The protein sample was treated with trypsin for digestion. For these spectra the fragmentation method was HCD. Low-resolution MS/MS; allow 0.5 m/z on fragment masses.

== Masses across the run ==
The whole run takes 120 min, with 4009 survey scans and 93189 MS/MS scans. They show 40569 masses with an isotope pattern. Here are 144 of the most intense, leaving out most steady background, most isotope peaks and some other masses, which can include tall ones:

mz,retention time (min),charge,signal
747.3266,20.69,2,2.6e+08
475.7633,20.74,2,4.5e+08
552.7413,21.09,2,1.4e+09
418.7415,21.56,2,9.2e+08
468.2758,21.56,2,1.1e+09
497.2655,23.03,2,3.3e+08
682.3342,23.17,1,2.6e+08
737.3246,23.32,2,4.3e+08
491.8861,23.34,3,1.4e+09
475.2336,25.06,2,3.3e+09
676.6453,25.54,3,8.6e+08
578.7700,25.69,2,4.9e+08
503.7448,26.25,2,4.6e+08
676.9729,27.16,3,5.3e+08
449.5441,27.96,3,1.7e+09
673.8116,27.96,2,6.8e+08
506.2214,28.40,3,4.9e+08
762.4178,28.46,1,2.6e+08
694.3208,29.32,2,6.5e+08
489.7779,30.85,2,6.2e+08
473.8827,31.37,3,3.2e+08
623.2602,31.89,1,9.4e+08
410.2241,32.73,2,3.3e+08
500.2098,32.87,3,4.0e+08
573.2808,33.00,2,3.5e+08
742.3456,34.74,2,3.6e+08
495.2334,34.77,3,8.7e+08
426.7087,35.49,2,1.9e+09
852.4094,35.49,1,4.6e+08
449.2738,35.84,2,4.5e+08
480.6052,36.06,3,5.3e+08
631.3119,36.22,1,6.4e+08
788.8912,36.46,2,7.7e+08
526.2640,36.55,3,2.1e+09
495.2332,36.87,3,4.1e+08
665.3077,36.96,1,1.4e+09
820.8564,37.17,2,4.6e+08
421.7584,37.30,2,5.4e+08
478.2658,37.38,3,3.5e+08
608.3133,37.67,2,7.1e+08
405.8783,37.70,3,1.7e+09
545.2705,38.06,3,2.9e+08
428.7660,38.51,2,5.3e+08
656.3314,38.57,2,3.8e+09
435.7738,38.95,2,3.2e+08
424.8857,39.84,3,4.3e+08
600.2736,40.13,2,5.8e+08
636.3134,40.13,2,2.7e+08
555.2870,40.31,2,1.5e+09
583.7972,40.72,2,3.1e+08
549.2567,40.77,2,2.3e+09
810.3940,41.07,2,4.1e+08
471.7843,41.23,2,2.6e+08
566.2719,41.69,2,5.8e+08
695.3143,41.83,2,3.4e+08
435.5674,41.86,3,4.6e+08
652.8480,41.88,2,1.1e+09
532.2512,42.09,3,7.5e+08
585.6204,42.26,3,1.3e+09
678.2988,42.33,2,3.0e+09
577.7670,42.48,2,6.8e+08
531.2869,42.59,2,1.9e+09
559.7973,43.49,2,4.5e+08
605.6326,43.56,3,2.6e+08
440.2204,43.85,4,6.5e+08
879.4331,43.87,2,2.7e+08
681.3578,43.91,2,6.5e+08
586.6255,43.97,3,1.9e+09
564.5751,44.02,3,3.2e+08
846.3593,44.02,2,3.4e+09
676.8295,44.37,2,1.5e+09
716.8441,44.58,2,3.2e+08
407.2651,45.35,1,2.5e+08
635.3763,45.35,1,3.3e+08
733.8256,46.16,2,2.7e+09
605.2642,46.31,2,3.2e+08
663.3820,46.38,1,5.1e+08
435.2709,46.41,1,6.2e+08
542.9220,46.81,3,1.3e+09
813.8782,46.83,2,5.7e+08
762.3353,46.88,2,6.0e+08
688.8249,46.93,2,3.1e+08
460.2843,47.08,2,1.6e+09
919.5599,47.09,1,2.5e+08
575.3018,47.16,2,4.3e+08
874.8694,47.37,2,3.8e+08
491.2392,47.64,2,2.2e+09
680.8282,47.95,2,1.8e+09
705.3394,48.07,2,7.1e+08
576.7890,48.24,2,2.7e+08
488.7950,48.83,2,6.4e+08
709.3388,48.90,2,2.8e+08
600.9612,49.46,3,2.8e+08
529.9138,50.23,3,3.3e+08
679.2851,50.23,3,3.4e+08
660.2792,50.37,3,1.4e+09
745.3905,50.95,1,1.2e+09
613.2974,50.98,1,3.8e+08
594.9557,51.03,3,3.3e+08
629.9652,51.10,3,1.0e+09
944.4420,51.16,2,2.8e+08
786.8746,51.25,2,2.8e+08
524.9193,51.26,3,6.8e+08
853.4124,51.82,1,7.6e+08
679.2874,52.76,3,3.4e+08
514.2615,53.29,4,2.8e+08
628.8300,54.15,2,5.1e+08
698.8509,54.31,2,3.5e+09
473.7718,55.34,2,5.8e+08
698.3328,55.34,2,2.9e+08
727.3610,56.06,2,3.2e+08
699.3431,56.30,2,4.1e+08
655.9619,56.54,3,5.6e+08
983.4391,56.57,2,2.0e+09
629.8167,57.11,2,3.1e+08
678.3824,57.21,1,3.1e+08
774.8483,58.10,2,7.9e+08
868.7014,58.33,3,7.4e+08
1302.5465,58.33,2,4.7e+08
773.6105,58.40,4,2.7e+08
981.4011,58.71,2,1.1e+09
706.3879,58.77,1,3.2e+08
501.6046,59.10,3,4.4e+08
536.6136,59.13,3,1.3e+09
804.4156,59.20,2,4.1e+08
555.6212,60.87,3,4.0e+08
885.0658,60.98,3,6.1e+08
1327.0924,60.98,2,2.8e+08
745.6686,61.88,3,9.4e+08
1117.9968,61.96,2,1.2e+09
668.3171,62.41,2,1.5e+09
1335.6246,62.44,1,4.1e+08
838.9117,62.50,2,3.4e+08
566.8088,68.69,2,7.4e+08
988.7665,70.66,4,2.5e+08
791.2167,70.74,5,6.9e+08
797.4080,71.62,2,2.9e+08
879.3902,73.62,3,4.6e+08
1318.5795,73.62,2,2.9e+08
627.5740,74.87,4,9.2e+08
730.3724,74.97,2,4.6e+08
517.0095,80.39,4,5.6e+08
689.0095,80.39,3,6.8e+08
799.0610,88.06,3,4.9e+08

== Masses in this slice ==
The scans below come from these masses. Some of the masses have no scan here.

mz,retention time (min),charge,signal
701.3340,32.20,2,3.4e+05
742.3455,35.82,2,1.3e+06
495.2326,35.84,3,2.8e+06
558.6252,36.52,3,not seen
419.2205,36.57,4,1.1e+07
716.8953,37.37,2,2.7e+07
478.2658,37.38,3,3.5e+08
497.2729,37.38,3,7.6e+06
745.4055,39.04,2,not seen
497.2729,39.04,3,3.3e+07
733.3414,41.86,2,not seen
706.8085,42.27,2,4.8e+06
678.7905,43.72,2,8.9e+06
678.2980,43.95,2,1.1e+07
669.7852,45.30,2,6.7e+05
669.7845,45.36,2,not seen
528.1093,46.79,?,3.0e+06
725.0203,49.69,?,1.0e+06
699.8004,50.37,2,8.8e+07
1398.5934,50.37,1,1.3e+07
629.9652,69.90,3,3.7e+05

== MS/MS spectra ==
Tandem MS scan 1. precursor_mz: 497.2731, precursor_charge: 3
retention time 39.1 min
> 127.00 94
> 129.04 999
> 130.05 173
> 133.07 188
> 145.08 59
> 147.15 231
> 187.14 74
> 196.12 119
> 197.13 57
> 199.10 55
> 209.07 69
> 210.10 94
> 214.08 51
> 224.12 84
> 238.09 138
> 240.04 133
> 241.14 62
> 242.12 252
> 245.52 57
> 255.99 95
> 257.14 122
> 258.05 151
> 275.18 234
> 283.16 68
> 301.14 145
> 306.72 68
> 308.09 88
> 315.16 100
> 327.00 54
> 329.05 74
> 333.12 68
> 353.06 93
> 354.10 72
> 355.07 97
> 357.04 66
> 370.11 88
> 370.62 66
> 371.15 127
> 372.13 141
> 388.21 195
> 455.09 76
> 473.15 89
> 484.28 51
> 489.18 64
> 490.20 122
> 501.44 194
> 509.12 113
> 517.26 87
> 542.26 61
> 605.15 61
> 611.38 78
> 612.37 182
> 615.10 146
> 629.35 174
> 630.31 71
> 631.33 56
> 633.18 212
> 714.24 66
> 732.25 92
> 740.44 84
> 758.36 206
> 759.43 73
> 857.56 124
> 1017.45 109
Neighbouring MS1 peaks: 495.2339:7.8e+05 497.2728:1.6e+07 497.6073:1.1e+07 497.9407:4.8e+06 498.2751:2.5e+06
Annotated peaks: {"y1 +K": 147.15, "y2 +K": 275.18, "y3 +L": 388.21, "y4 +I": 501.44, "y5 +Q": 629.35, "y5²⁺": 315.16, "y6 +E": 758.36, "y7 +V": 857.56, "y8 +C[Carbamidomethyl]": 1017.45, "y8²⁺": 509.12, "b2 +[Carbamidomethyl]-DK": 301.14, "b3 +A": 372.13, "b4 +T": 473.15, "b5 +C[Carbamidomethyl]": 633.18, "b6 +V": 732.25, "y1-H2O": 129.04, "y2-H2O": 257.14, "y4-NH3": 484.28, "y5-H2O": 611.38, "y5-NH3": 612.37, "y6-H2O": 740.44, "b2-H2O": 283.16, "b3-NH3": 355.07, "b4-H2O": 455.09, "b6-H2O": 714.24, "a1": 145.08, "y5 iso1": 630.31, "y6 iso1": 759.43}
Sequence: [Carbamidomethyl]-DKATC[Carbamidomethyl]VEQILKK
Assignment confidence: 65%
Runners-up: n/a

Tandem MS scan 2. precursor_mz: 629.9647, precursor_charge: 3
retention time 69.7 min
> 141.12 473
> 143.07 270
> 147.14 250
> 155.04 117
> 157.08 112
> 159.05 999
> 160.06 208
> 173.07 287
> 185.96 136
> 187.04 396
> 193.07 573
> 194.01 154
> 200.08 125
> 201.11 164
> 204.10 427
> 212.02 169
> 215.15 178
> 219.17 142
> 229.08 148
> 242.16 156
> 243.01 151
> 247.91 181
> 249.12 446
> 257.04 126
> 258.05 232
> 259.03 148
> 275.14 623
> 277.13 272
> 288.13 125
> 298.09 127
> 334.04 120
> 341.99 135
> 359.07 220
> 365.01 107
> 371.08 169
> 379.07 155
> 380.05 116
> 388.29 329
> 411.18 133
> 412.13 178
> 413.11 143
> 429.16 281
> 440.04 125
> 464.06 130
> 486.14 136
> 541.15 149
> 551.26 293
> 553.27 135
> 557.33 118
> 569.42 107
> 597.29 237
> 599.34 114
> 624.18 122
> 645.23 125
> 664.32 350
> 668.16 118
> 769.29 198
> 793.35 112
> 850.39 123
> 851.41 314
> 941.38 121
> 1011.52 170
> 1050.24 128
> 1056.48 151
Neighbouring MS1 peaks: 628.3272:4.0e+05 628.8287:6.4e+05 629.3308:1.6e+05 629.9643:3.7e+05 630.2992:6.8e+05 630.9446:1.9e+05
Annotated peaks: {"y1 +K": 147.14, "y2 +G": 204.10, "y3 +A": 275.14, "y4 +I": 388.29, "y5 +Y": 551.26, "y6 +L": 664.32, "y10": 1056.48, "y16²⁺": 851.41, "b2 +GE": 187.04, "b3 +A": 258.05, "a2": 159.05, "p-H2O³⁺": 624.18}
Sequence: GEADAM[Carbamidomethyl]SLDGGYLYIAGK
Assignment confidence: 35%
Runners-up: GEAD[Carbamidomethyl]AMSLDGGYLYIAGK 20%; GEADAMSLD[Carbamidomethyl]GGYLYIAGK 15%

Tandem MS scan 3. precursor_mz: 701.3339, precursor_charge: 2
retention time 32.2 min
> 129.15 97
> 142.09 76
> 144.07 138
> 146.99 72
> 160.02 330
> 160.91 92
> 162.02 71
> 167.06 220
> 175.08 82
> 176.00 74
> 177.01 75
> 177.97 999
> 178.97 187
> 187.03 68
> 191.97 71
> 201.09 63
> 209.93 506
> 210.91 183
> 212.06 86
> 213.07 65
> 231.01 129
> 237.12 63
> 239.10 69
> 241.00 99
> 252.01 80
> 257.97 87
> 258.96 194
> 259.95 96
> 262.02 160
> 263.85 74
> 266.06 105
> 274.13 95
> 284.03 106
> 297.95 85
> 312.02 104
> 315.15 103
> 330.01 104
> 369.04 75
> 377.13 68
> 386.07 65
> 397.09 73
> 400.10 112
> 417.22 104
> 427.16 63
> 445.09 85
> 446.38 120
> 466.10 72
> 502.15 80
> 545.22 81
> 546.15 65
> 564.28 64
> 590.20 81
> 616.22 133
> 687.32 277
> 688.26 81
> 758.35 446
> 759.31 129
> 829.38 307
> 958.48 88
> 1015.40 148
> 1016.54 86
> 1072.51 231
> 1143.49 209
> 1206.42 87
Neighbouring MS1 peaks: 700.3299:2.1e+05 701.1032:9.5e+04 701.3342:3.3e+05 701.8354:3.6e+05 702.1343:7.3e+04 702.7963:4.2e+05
Annotated peaks: {"y1 +R": 175.08, "y5": 545.22, "y6 +A": 616.22, "y7 +A": 687.32, "y8 +A": 758.35, "y9 +A": 829.38, "y10 +E": 958.48, "y11 +G": 1015.40, "y12 +G": 1072.51, "y13 +A": 1143.49, "b2 +EE": 258.96, "b3 +A": 330.01, "b2-H2O": 241.00, "b3-H2O": 312.02, "b4-H2O": 369.04, "b5-NH3": 427.16, "a2": 231.01, "y7 iso1": 688.26, "y8 iso1": 759.31, "y11 iso1": 1016.54}
Sequence: EEAGGEAAAAVAAER
Assignment confidence: 99%
Runners-up: n/a

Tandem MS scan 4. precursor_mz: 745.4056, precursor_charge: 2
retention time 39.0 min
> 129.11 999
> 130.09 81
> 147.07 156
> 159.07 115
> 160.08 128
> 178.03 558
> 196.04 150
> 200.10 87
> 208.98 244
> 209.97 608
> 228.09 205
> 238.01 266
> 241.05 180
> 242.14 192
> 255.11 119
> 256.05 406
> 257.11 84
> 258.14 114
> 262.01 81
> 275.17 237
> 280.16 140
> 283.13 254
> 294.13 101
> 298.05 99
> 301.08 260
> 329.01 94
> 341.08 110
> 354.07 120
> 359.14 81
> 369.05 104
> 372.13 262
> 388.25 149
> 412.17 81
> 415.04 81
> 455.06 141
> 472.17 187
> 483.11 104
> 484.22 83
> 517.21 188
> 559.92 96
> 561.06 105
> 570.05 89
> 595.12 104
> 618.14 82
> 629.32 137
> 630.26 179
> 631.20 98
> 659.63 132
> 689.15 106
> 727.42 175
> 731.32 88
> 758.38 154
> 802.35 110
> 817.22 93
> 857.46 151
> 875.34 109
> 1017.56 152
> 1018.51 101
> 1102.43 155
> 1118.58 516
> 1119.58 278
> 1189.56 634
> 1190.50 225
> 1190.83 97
Annotated peaks: {"y1 +K": 147.07, "y2 +K": 275.17, "y3 +L": 388.25, "y5 +QI": 629.32, "y6 +E": 758.38, "y7 +V": 857.46, "y8 +C[Carbamidomethyl]": 1017.56, "y9 +T": 1118.58, "y9²⁺": 559.92, "y10 +A": 1189.56, "b2 +[Carbamidomethyl]-DK": 301.08, "b3 +A": 372.13, "b9": 1102.43, "y1-H2O": 129.11, "y2-NH3": 258.14, "b2-H2O": 283.13, "b3-H2O": 354.07, "y8 iso1": 1018.51, "y9 iso1": 1119.58, "y10 iso1": 1190.50}
Sequence: [Carbamidomethyl]-DKATC[Carbamidomethyl]VEQILKK
Assignment confidence: 45%
Runners-up: D[Carbamidomethyl]KATC[Carbamidomethyl]VEQILKK 30%; DK[Carbamidomethyl]ATC[Carbamidomethyl]VEQILKK 10%

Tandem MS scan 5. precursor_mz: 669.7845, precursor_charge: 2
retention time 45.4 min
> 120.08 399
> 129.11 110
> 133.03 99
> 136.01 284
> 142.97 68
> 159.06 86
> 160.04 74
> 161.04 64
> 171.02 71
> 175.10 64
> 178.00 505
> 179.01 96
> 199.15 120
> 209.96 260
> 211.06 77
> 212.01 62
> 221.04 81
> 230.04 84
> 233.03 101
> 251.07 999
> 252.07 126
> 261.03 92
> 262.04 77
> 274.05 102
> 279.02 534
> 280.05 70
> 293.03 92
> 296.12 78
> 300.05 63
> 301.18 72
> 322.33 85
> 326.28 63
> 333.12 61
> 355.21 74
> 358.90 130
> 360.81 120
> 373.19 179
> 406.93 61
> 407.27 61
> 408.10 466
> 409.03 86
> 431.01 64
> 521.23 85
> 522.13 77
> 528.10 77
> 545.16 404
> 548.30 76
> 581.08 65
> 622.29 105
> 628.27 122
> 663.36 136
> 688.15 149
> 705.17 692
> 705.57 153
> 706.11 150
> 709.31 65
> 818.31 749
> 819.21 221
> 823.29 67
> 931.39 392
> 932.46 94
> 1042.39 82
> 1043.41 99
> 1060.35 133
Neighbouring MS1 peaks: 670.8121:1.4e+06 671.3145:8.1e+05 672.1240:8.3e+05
Annotated peaks: {"y1 +R": 175.10, "y3 +N[Ammonia-loss]T": 373.19, "y5 +GD": 545.16, "y6 +C[Carbamidomethyl]": 705.17, "y7 +L": 818.31, "y8 +L": 931.39, "y9 +E": 1060.35, "b2 +DY": 279.02, "b3 +E": 408.10, "b4 +L": 521.23, "y3-H2O": 355.21, "y5-NH3": 528.10, "y9-H2O": 1042.39, "y9-NH3": 1043.41, "b2-H2O": 261.03, "a2": 251.07, "a7": 823.29, "Imm-Y": 136.01, "b3 iso1": 409.03, "y7 iso1": 819.21, "y8 iso1": 932.46}
Sequence: DYELLC[Carbamidomethyl]GDN[Ammonia-loss]TR
Assignment confidence: 75%
Runners-up: n/a

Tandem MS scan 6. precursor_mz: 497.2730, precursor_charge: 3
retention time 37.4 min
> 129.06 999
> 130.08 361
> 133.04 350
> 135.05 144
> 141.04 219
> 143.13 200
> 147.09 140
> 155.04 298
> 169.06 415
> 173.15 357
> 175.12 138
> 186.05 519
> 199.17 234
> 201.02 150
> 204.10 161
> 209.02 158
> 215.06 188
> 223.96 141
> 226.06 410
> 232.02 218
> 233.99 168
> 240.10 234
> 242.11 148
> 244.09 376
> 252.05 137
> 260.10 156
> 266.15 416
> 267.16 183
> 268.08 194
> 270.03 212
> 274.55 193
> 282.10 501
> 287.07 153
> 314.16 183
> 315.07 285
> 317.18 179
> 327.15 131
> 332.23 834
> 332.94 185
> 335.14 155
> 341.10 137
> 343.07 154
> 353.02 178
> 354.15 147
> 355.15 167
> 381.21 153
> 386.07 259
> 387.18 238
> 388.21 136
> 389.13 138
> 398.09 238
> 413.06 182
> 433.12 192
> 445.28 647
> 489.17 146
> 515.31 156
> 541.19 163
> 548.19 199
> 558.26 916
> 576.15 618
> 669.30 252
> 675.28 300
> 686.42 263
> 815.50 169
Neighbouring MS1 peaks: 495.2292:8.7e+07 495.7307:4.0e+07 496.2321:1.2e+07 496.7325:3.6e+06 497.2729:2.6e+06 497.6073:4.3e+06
Annotated peaks: {"y1 +K": 147.09, "y2 +K[Carbamidomethyl]": 332.23, "y3 +L": 445.28, "y4 +I": 558.26, "y5 +Q": 686.42, "y6 +E": 815.50, "b2 +DK": 244.09, "b3 +A": 315.07, "b5 +TC[Carbamidomethyl]": 576.15, "b6 +V": 675.28, "y1-H2O": 129.06, "y2-H2O": 314.16, "b2-H2O": 226.06, "a5": 548.19}
Sequence: DKATC[Carbamidomethyl]VEQILK[Carbamidomethyl]K
Assignment confidence: 75%
Runners-up: n/a

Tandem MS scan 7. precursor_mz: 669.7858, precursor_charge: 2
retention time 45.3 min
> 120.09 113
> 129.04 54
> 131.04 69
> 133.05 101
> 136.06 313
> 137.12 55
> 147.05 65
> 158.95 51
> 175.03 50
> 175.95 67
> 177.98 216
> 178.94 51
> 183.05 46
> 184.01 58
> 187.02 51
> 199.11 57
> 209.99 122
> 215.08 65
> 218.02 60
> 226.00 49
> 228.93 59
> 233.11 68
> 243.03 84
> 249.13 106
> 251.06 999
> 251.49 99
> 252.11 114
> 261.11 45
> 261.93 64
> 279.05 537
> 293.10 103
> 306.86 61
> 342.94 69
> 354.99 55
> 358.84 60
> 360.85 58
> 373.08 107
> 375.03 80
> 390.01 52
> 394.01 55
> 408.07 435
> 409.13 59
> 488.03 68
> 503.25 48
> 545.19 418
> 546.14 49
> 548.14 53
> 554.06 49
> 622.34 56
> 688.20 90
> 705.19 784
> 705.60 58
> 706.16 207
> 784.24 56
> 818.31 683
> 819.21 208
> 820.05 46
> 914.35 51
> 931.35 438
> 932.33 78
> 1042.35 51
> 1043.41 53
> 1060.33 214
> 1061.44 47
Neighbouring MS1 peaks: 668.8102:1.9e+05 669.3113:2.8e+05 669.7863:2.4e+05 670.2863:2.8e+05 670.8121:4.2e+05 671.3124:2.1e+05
Annotated peaks: {"y1 +R": 175.03, "y3 +N[Ammonia-loss]T": 373.08, "y4 +D": 488.03, "y5 +G": 545.19, "y6 +C[Carbamidomethyl]": 705.19, "y7 +L": 818.31, "y8 +L": 931.35, "y9 +E": 1060.33, "b2 +DY": 279.05, "b3 +E": 408.07, "y6-NH3": 688.20, "y8-NH3": 914.35, "y9-H2O": 1042.35, "y9-NH3": 1043.41, "b2-H2O": 261.11, "b3-H2O": 390.01, "b4-H2O": 503.25, "a2": 251.06, "Imm-Y": 136.06, "b3 iso1": 409.13, "y5 iso1": 546.14, "y7 iso1": 819.21, "y8 iso1": 932.33, "y9 iso1": 1061.44}
Sequence: DYELLC[Carbamidomethyl]GDN[Ammonia-loss]TR
Assignment confidence: 70%
Runners-up: n/a

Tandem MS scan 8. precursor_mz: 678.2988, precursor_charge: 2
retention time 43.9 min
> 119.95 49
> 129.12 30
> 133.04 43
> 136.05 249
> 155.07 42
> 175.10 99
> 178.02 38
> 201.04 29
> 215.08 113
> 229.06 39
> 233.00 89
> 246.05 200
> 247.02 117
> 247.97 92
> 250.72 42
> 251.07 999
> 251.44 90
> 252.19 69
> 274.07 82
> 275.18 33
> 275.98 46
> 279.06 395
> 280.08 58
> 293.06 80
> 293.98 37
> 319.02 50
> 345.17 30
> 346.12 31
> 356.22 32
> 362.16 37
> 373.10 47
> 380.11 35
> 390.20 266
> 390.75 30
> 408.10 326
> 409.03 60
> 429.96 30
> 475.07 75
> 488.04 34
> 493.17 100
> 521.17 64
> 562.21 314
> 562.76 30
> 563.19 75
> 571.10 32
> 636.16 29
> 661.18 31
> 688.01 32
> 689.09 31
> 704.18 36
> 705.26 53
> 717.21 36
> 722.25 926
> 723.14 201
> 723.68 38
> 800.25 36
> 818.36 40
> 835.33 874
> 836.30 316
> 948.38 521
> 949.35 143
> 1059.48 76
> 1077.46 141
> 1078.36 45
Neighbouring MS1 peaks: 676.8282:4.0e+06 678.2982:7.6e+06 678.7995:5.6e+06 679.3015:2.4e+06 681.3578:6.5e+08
Annotated peaks: {"y1 +R": 175.10, "y3 +NT": 390.20, "y5 +GD": 562.21, "y6 +C[Carbamidomethyl]": 722.25, "y7 +L": 835.33, "y8 +L": 948.38, "y9 +E": 1077.46, "b2 +DY": 279.06, "b3 +E": 408.10, "b4 +L": 521.17, "y3-NH3": 373.10, "y6-H2O": 704.18, "y6-NH3": 705.26, "y7-NH3": 818.36, "y9-H2O": 1059.48, "a2": 251.07, "a3": 380.11, "a4": 493.17, "Imm-Y": 136.05, "b3 iso1": 409.03, "y6 iso1": 723.14, "y7 iso1": 836.30, "y8 iso1": 949.35, "y9 iso1": 1078.36}
Sequence: DYELLC[Carbamidomethyl]GDNTR
Assignment confidence: 99%
Runners-up: n/a

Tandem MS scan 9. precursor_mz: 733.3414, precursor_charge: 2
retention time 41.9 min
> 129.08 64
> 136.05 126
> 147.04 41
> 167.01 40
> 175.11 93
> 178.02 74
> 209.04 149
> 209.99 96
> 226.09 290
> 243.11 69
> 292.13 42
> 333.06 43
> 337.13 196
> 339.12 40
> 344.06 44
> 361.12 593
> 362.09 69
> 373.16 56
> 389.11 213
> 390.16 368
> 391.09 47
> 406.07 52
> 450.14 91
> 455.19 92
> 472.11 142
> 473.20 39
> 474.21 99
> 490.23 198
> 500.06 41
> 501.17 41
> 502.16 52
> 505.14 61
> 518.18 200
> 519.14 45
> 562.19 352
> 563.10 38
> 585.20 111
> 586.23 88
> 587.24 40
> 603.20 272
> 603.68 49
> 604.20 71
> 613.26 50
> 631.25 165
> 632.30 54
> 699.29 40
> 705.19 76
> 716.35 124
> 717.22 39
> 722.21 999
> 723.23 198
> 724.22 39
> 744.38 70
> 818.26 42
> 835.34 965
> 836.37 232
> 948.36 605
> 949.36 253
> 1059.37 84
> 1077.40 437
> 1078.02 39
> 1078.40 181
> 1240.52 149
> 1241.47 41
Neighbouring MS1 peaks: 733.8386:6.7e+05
Annotated peaks: {"y1 +R": 175.11, "y3 +NT": 390.16, "y4 +D": 505.14, "y5 +G": 562.19, "y6 +C[Carbamidomethyl]": 722.21, "y7 +L": 835.34, "y8 +L": 948.36, "y9 +E": 1077.40, "y10 +Y": 1240.52, "b2 +KN[Ammonia-loss]": 226.09, "b3 +Y": 389.11, "b4 +E": 518.18, "b5 +L": 631.25, "b6 +L": 744.38, "y3-NH3": 373.16, "y6-NH3": 705.19, "y7-NH3": 818.26, "b2-NH3": 209.04, "b4-H2O": 500.06, "b4-NH3": 501.17, "b5-H2O": 613.26, "b9-NH3": 1059.37, "a3": 361.12, "a4": 490.23, "a5": 603.20, "a6": 716.35, "Imm-Y": 136.05, "y3 iso1": 391.09, "b4 iso1": 519.14, "y5 iso1": 563.10, "b5 iso1": 632.30, "y6 iso1": 723.23, "y7 iso1": 836.37, "y8 iso1": 949.36, "y10 iso1": 1241.47}
Sequence: KN[Ammonia-loss]YELLC[Carbamidomethyl]GDNTR
Assignment confidence: 55%
Runners-up: n/a

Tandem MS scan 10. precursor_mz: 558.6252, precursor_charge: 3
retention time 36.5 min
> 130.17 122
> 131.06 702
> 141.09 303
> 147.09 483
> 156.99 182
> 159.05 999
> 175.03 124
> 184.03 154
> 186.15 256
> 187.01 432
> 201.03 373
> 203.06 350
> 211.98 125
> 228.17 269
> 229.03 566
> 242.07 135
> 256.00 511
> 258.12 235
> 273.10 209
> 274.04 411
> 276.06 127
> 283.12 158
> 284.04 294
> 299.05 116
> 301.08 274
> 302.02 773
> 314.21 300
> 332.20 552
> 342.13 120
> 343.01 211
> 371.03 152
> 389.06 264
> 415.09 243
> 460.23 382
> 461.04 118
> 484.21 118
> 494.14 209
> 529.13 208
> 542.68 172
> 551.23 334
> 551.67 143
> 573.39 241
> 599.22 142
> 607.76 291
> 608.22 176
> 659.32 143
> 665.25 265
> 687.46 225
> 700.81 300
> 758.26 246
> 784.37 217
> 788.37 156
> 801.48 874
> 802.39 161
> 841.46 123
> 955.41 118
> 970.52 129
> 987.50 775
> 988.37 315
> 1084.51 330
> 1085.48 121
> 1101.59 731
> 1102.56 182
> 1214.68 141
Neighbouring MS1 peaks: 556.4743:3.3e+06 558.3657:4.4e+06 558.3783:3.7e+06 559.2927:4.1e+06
Annotated peaks: {"y1 +K": 147.09, "y3 +GK": 332.20, "y5 +LK": 573.39, "y6 +N": 687.46, "y7 +N": 801.48, "y8 +W": 987.50, "y9 +N": 1101.59, "y10 +L": 1214.68, "y11²⁺ +D": 665.25, "y13²⁺ +DA": 758.26, "b3 +ASD": 274.04, "y2-NH3": 258.12, "y3-H2O": 314.21, "y8-NH3": 970.52, "a2": 131.06, "y4 or b5": 460.23, "b9²⁺ or y8²⁺": 494.14, "b10²⁺ or y9²⁺": 551.23, "b11²⁺ or y10²⁺": 607.76, "y12²⁺ or b13²⁺": 700.81, "y7 iso1": 802.39, "y8 iso1": 988.37, "y9 iso1": 1102.56}
Sequence: ASDADLNWNNLKGKK
Assignment confidence: 99%
Runners-up: n/a

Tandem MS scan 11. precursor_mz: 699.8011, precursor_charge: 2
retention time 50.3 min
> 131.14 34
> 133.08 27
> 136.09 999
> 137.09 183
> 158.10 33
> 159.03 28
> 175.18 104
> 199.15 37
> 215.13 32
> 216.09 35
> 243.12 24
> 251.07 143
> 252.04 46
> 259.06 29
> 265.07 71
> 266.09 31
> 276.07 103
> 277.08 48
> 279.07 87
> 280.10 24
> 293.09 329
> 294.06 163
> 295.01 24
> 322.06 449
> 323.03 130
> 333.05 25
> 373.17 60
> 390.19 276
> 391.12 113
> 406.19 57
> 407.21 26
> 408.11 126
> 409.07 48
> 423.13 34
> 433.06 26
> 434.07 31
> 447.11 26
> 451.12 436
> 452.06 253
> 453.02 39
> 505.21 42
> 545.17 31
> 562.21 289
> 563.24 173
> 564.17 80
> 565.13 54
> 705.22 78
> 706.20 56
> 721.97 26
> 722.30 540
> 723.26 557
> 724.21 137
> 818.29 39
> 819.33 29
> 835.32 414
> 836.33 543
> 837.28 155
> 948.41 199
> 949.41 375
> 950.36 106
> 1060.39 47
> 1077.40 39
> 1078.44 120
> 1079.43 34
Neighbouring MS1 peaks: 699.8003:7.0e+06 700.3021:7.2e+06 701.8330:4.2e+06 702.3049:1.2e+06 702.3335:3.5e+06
Relative to scan 8, this peptide measures about 43.00 Da heavier. Shared peaks include scan 8's y1, y3, y5, y6, y7, y8 and y9. Moved by the same mass: that scan's b2 to 322.06, b3 to 451.12, b4 to 564.17.
Annotated peaks: {"y1 +R": 175.18, "y2 +T": 276.07, "y3 +N": 390.19, "y4 +D": 505.21, "y5 +G": 562.21, "y6 +C[Carbamidomethyl]": 722.30, "y7 +L": 835.32, "y8 +L": 948.41, "y9 +E": 1077.40, "b1 +[Carbamyl]-D": 159.03, "b2 +Y": 322.06, "b3 +E": 451.12, "b4 +L": 564.17, "y1-NH3": 158.10, "y2-NH3": 259.06, "y3-NH3": 373.17, "y5-NH3": 545.17, "y6-NH3": 705.22, "y7-NH3": 818.29, "y9-NH3": 1060.39, "b3-H2O": 433.06, "b3-NH3": 434.07, "a1": 131.14, "a3": 423.13, "Imm-Y": 136.09}
Sequence: [Carbamyl]-DYELLC[Carbamidomethyl]GDNTR
Assignment confidence: 90%
Runners-up: n/a

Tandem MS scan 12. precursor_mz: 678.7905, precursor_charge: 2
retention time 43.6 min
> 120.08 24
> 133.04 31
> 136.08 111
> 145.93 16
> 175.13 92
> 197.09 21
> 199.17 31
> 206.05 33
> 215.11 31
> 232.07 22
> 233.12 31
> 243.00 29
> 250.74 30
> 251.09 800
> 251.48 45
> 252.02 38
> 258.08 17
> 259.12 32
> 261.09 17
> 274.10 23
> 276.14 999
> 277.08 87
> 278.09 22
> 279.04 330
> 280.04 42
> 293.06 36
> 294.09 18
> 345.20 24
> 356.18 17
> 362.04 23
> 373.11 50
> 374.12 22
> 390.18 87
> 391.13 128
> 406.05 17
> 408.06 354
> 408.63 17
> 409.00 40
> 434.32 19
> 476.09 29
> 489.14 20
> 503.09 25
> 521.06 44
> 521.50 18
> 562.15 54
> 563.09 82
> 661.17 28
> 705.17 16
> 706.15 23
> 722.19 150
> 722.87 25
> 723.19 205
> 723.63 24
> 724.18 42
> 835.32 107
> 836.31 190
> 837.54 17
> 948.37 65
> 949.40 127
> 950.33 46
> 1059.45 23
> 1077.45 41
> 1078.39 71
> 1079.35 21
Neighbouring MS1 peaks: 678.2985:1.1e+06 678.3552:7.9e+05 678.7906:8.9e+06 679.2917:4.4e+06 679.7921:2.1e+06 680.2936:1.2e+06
Compared with scan 8, the neutral mass is about 0.98 Da heavier. The peaks in common include scan 8's b2, b3, b4 and y1.
Annotated peaks: {"y1 +R": 175.13, "y2 +T": 276.14, "y3 +N[Deamidated]": 391.13, "y5 +GD": 563.09, "y6 +C[Carbamidomethyl]": 723.19, "y6²⁺": 362.04, "y7 +L": 836.31, "y8 +L": 949.40, "y9 +E": 1078.39, "b2 +DY": 279.04, "b3 +E": 408.06, "b4 +L": 521.06, "y2-H2O": 258.08, "y2-NH3": 259.12, "y3-H2O": 373.11, "y4-NH3": 489.14, "y6-H2O": 705.17, "y6-NH3": 706.15, "b3-H2O": 390.18, "b4-H2O": 503.09, "b8-H2O": 948.37, "a2": 251.09, "Imm-Y": 136.08, "y8 iso1": 950.33, "y9 iso1": 1079.35}
Sequence: DYELLC[Carbamidomethyl]GDN[Deamidated]TR
Assignment confidence: 99%
Runners-up: n/a

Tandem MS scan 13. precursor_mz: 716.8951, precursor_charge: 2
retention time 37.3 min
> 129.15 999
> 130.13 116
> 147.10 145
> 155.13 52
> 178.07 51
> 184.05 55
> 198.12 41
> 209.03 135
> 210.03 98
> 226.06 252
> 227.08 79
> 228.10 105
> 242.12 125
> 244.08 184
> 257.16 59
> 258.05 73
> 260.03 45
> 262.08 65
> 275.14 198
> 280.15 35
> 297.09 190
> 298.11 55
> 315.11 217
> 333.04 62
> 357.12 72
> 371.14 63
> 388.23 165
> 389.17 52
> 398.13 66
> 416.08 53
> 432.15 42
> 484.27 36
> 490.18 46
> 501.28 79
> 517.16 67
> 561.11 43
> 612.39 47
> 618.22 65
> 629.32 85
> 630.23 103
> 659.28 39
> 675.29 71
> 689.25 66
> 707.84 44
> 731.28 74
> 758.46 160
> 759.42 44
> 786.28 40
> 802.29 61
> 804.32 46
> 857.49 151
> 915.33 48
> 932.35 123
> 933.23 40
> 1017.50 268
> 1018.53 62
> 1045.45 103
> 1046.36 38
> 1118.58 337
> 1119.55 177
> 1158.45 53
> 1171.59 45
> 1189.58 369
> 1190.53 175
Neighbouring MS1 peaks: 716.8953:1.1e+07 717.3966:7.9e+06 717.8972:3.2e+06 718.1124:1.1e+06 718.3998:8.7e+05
Annotated peaks: {"y1 +K": 147.10, "y2 +K": 275.14, "y3 +L": 388.23, "y4 +I": 501.28, "y5 +Q": 629.32, "y6 +E": 758.46, "y7 +V": 857.49, "y8 +C[Carbamidomethyl]": 1017.50, "y9 +T": 1118.58, "y10 +A": 1189.58, "y11²⁺ +K": 659.28, "b2 +DK": 244.08, "b3 +A": 315.11, "b4 +T": 416.08, "b6 +C[Carbamidomethyl]V": 675.29, "b7 +E": 804.32, "b8 +Q": 932.35, "b9 +I": 1045.45, "b10 +L": 1158.45, "y1-H2O": 129.15, "y2-H2O": 257.16, "y2-NH3": 258.05, "y4-NH3": 484.27, "y5-NH3": 612.39, "y10-H2O": 1171.59, "b2-H2O": 226.06, "b3-H2O": 297.09, "b4-H2O": 398.13, "b7-H2O": 786.28, "b8-NH3": 915.33, "p-H2O²⁺": 707.84, "y3 iso1": 389.17, "y6 iso1": 759.42, "b8 iso1": 933.23, "y8 iso1": 1018.53, "b9 iso1": 1046.36, "y9 iso1": 1119.55, "y10 iso1": 1190.53}
Sequence: DKATC[Carbamidomethyl]VEQILKK
Assignment confidence: 99%
Runners-up: n/a

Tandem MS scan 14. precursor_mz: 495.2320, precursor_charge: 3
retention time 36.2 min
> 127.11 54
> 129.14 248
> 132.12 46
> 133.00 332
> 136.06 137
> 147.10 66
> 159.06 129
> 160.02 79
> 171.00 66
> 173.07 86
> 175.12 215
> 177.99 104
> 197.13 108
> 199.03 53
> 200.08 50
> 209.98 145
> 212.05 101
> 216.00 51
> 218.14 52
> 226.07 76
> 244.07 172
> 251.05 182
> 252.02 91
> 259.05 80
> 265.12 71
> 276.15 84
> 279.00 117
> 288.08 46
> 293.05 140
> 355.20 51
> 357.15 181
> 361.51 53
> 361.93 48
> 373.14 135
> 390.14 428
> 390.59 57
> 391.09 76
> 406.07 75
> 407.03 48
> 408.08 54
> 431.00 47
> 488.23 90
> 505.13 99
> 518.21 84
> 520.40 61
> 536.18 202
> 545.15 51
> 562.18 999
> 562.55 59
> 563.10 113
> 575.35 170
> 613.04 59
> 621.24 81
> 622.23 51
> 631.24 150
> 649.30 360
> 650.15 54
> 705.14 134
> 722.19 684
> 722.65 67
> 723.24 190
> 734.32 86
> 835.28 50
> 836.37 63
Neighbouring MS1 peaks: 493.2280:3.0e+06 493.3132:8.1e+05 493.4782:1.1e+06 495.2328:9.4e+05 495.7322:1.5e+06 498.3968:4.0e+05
Relative to scan 8, the neutral mass is about 128.09 Da heavier. The peaks in common include scan 8's y1, y3, y5, y6 and y7. Shifted by that mass: that scan's b3 to 536.18 (b4 here), b4 to 649.30 (b5 here).
Annotated peaks: {"y1 +R": 175.12, "y2 +T": 276.15, "y3 +N": 390.14, "y4 +D": 505.13, "y5 +G": 562.18, "y6 +C[Carbamidomethyl]": 722.19, "y6²⁺": 361.51, "y7 +L": 835.28, "b2 +KD": 244.07, "b4 +YE": 536.18, "b5 +L": 649.30, "y2-NH3": 259.05, "y5-NH3": 545.15, "b2-H2O": 226.07, "b4-H2O": 518.21, "b5-H2O": 631.24, "a2": 216.00, "a5 or y10²⁺": 621.24, "Imm-Y": 136.06, "b5 iso1": 650.15}
Sequence: KDYELLC[Carbamidomethyl]GDNTR
Assignment confidence: 85%
Runners-up: n/a

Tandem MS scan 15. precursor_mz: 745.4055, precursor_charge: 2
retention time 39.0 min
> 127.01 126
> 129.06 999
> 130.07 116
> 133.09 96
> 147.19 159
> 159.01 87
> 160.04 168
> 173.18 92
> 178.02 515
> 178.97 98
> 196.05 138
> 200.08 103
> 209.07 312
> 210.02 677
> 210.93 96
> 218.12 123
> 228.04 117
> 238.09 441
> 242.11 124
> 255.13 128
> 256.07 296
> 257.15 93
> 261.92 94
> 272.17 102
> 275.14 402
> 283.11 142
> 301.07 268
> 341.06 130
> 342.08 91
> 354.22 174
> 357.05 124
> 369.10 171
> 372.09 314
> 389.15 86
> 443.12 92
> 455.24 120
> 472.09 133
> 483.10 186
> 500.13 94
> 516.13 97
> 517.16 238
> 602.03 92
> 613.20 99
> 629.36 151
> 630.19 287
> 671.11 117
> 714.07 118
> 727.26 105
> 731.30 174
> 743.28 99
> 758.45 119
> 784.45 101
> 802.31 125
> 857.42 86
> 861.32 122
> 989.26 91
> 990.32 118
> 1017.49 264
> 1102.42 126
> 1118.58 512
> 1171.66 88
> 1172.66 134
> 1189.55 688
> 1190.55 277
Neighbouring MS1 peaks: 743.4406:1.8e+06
Annotated peaks: {"y1 +K": 147.19, "y2 +K": 275.14, "y5 +QIL": 629.36, "y6 +E": 758.45, "y7 +V": 857.42, "y8 +C[Carbamidomethyl]": 1017.49, "y9 +T": 1118.58, "y10 +A": 1189.55, "b2 +[Carbamidomethyl]-DK": 301.07, "b3 +A": 372.09, "b7": 861.32, "b8 +Q": 989.26, "b9 +I": 1102.42, "y1-H2O": 129.06, "b2-H2O": 283.11, "b4-H2O": 455.24, "y10 iso1": 1190.55}
Sequence: [Carbamidomethyl]-DKATC[Carbamidomethyl]VEQILKK
Assignment confidence: 50%
Runners-up: D[Carbamidomethyl]KATC[Carbamidomethyl]VEQILKK 30%; DK[Carbamidomethyl]ATC[Carbamidomethyl]VEQILKK 10%

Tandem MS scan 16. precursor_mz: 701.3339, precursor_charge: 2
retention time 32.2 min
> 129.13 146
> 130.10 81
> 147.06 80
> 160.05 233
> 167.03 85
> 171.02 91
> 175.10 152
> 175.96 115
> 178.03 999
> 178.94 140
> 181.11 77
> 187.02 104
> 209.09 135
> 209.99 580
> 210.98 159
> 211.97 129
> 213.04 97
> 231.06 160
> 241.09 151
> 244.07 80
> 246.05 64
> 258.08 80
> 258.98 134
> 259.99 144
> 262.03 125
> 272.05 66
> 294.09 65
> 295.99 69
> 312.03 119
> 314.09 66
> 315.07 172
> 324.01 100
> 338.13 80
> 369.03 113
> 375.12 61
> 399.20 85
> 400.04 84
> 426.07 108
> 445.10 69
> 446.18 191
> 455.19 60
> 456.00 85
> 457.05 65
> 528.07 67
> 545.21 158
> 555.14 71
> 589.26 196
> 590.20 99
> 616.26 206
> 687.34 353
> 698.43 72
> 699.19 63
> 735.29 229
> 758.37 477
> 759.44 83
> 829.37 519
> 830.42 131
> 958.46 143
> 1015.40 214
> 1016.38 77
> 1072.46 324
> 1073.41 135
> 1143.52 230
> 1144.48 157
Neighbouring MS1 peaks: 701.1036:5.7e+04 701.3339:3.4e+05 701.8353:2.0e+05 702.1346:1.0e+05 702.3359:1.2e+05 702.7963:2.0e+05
Same precursor as scan 3 and at about the same time. The peaks in common include that scan's y6, y7, y8, y9, y10, y11, y12 and y13.
Annotated peaks: {"y1 +R": 175.10, "y3 +AE": 375.12, "y4 +A": 446.18, "y5 +V": 545.21, "y6 +A": 616.26, "y7 +A": 687.34, "y8 +A": 758.37, "y9 +A": 829.37, "y10 +E": 958.46, "y11 +G": 1015.40, "y12 +G": 1072.46, "y13 +A": 1143.52, "b2 +EE": 258.98, "b2-H2O": 241.09, "b3-H2O": 312.03, "b4-H2O": 369.03, "b5-H2O": 426.07, "b6-H2O": 555.14, "a2": 231.06, "y8 iso1": 759.44, "y9 iso1": 830.42, "y11 iso1": 1016.38, "y12 iso1": 1073.41, "y13 iso1": 1144.48}
Sequence: EEAGGEAAAAVAAER
Assignment confidence: 99%
Runners-up: n/a

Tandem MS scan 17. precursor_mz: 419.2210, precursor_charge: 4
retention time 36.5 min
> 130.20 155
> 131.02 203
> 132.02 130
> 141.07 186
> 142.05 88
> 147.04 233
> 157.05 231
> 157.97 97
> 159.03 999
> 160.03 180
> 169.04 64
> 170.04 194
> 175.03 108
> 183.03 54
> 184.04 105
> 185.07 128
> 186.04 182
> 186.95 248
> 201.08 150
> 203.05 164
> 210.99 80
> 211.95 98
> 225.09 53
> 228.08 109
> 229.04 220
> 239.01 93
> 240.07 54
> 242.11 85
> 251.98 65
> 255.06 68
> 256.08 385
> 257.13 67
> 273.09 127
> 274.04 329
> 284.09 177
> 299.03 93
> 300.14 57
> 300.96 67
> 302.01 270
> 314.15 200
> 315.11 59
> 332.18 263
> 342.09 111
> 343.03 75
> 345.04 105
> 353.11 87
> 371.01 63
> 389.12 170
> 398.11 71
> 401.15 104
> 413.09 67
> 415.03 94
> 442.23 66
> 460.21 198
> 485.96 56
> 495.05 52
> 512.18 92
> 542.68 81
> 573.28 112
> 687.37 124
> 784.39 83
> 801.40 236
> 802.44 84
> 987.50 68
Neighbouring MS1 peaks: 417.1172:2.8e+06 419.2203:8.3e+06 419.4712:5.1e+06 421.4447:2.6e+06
The same neutral mass as scan 10, at another charge and at about the same time. The peaks in common include that scan's b3, y1, y3, y6 and y7.
Annotated peaks: {"y1 +K": 147.04, "y3 +GK": 332.18, "y4 +K": 460.21, "y6 +NL": 687.37, "y7 +N": 801.40, "y7²⁺": 401.15, "b3 +ASD": 274.04, "b4 +A": 345.04, "y3-H2O": 314.15, "y7-NH3": 784.39, "b2-H2O": 141.07, "b3-H2O": 256.08, "a2": 131.02, "y5 or b6": 573.28, "y7 iso1": 802.44}
Sequence: ASDADLNWNNLKGKK
Assignment confidence: 99%
Runners-up: n/a

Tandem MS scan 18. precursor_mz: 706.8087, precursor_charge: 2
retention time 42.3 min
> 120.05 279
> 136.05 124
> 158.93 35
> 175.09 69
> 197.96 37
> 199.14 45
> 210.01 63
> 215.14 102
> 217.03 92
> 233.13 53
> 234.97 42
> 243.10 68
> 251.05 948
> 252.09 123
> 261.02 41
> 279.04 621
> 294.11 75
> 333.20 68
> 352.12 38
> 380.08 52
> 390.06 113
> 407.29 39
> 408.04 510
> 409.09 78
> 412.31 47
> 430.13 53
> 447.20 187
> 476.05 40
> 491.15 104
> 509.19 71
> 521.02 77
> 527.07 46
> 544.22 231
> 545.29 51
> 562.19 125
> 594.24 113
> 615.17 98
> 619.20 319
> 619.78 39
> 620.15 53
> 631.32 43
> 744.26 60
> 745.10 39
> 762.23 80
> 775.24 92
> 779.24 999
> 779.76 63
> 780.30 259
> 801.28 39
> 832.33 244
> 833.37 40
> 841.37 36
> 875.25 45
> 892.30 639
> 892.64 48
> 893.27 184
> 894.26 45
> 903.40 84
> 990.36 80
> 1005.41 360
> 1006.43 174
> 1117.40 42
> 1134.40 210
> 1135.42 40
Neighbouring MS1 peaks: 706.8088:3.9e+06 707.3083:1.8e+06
Annotated peaks: none
Sequence: unassigned

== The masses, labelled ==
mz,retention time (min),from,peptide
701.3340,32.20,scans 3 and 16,EEAGGEAAAAVAAER
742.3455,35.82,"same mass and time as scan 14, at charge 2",KDYELLC[Carbamidomethyl]GDNTR
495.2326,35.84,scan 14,KDYELLC[Carbamidomethyl]GDNTR
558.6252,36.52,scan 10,ASDADLNWNNLKGKK
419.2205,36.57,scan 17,ASDADLNWNNLKGKK
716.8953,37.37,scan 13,DKATC[Carbamidomethyl]VEQILKK
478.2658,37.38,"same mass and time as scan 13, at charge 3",DKATC[Carbamidomethyl]VEQILKK
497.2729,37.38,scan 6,DKATC[Carbamidomethyl]VEQILK[Carbamidomethyl]K (uncertain)
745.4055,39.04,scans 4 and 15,[Carbamidomethyl]-DKATC[Carbamidomethyl]VEQILKK (site uncertain)
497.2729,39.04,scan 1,[Carbamidomethyl]-DKATC[Carbamidomethyl]VEQILKK (uncertain)
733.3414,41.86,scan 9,KN[Ammonia-loss]YELLC[Carbamidomethyl]GDNTR (uncertain)
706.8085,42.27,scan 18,no label
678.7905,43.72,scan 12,DYELLC[Carbamidomethyl]GDN[Deamidated]TR
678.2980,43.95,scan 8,DYELLC[Carbamidomethyl]GDNTR
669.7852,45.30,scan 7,DYELLC[Carbamidomethyl]GDN[Ammonia-loss]TR (uncertain)
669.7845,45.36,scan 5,DYELLC[Carbamidomethyl]GDN[Ammonia-loss]TR (uncertain)
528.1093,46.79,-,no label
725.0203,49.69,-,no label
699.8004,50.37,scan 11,[Carbamyl]-DYELLC[Carbamidomethyl]GDNTR
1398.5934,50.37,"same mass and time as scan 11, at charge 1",[Carbamyl]-DYELLC[Carbamidomethyl]GDNTR
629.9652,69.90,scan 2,GEADAM[Carbamidomethyl]SLDGGYLYIAGK (only a guess)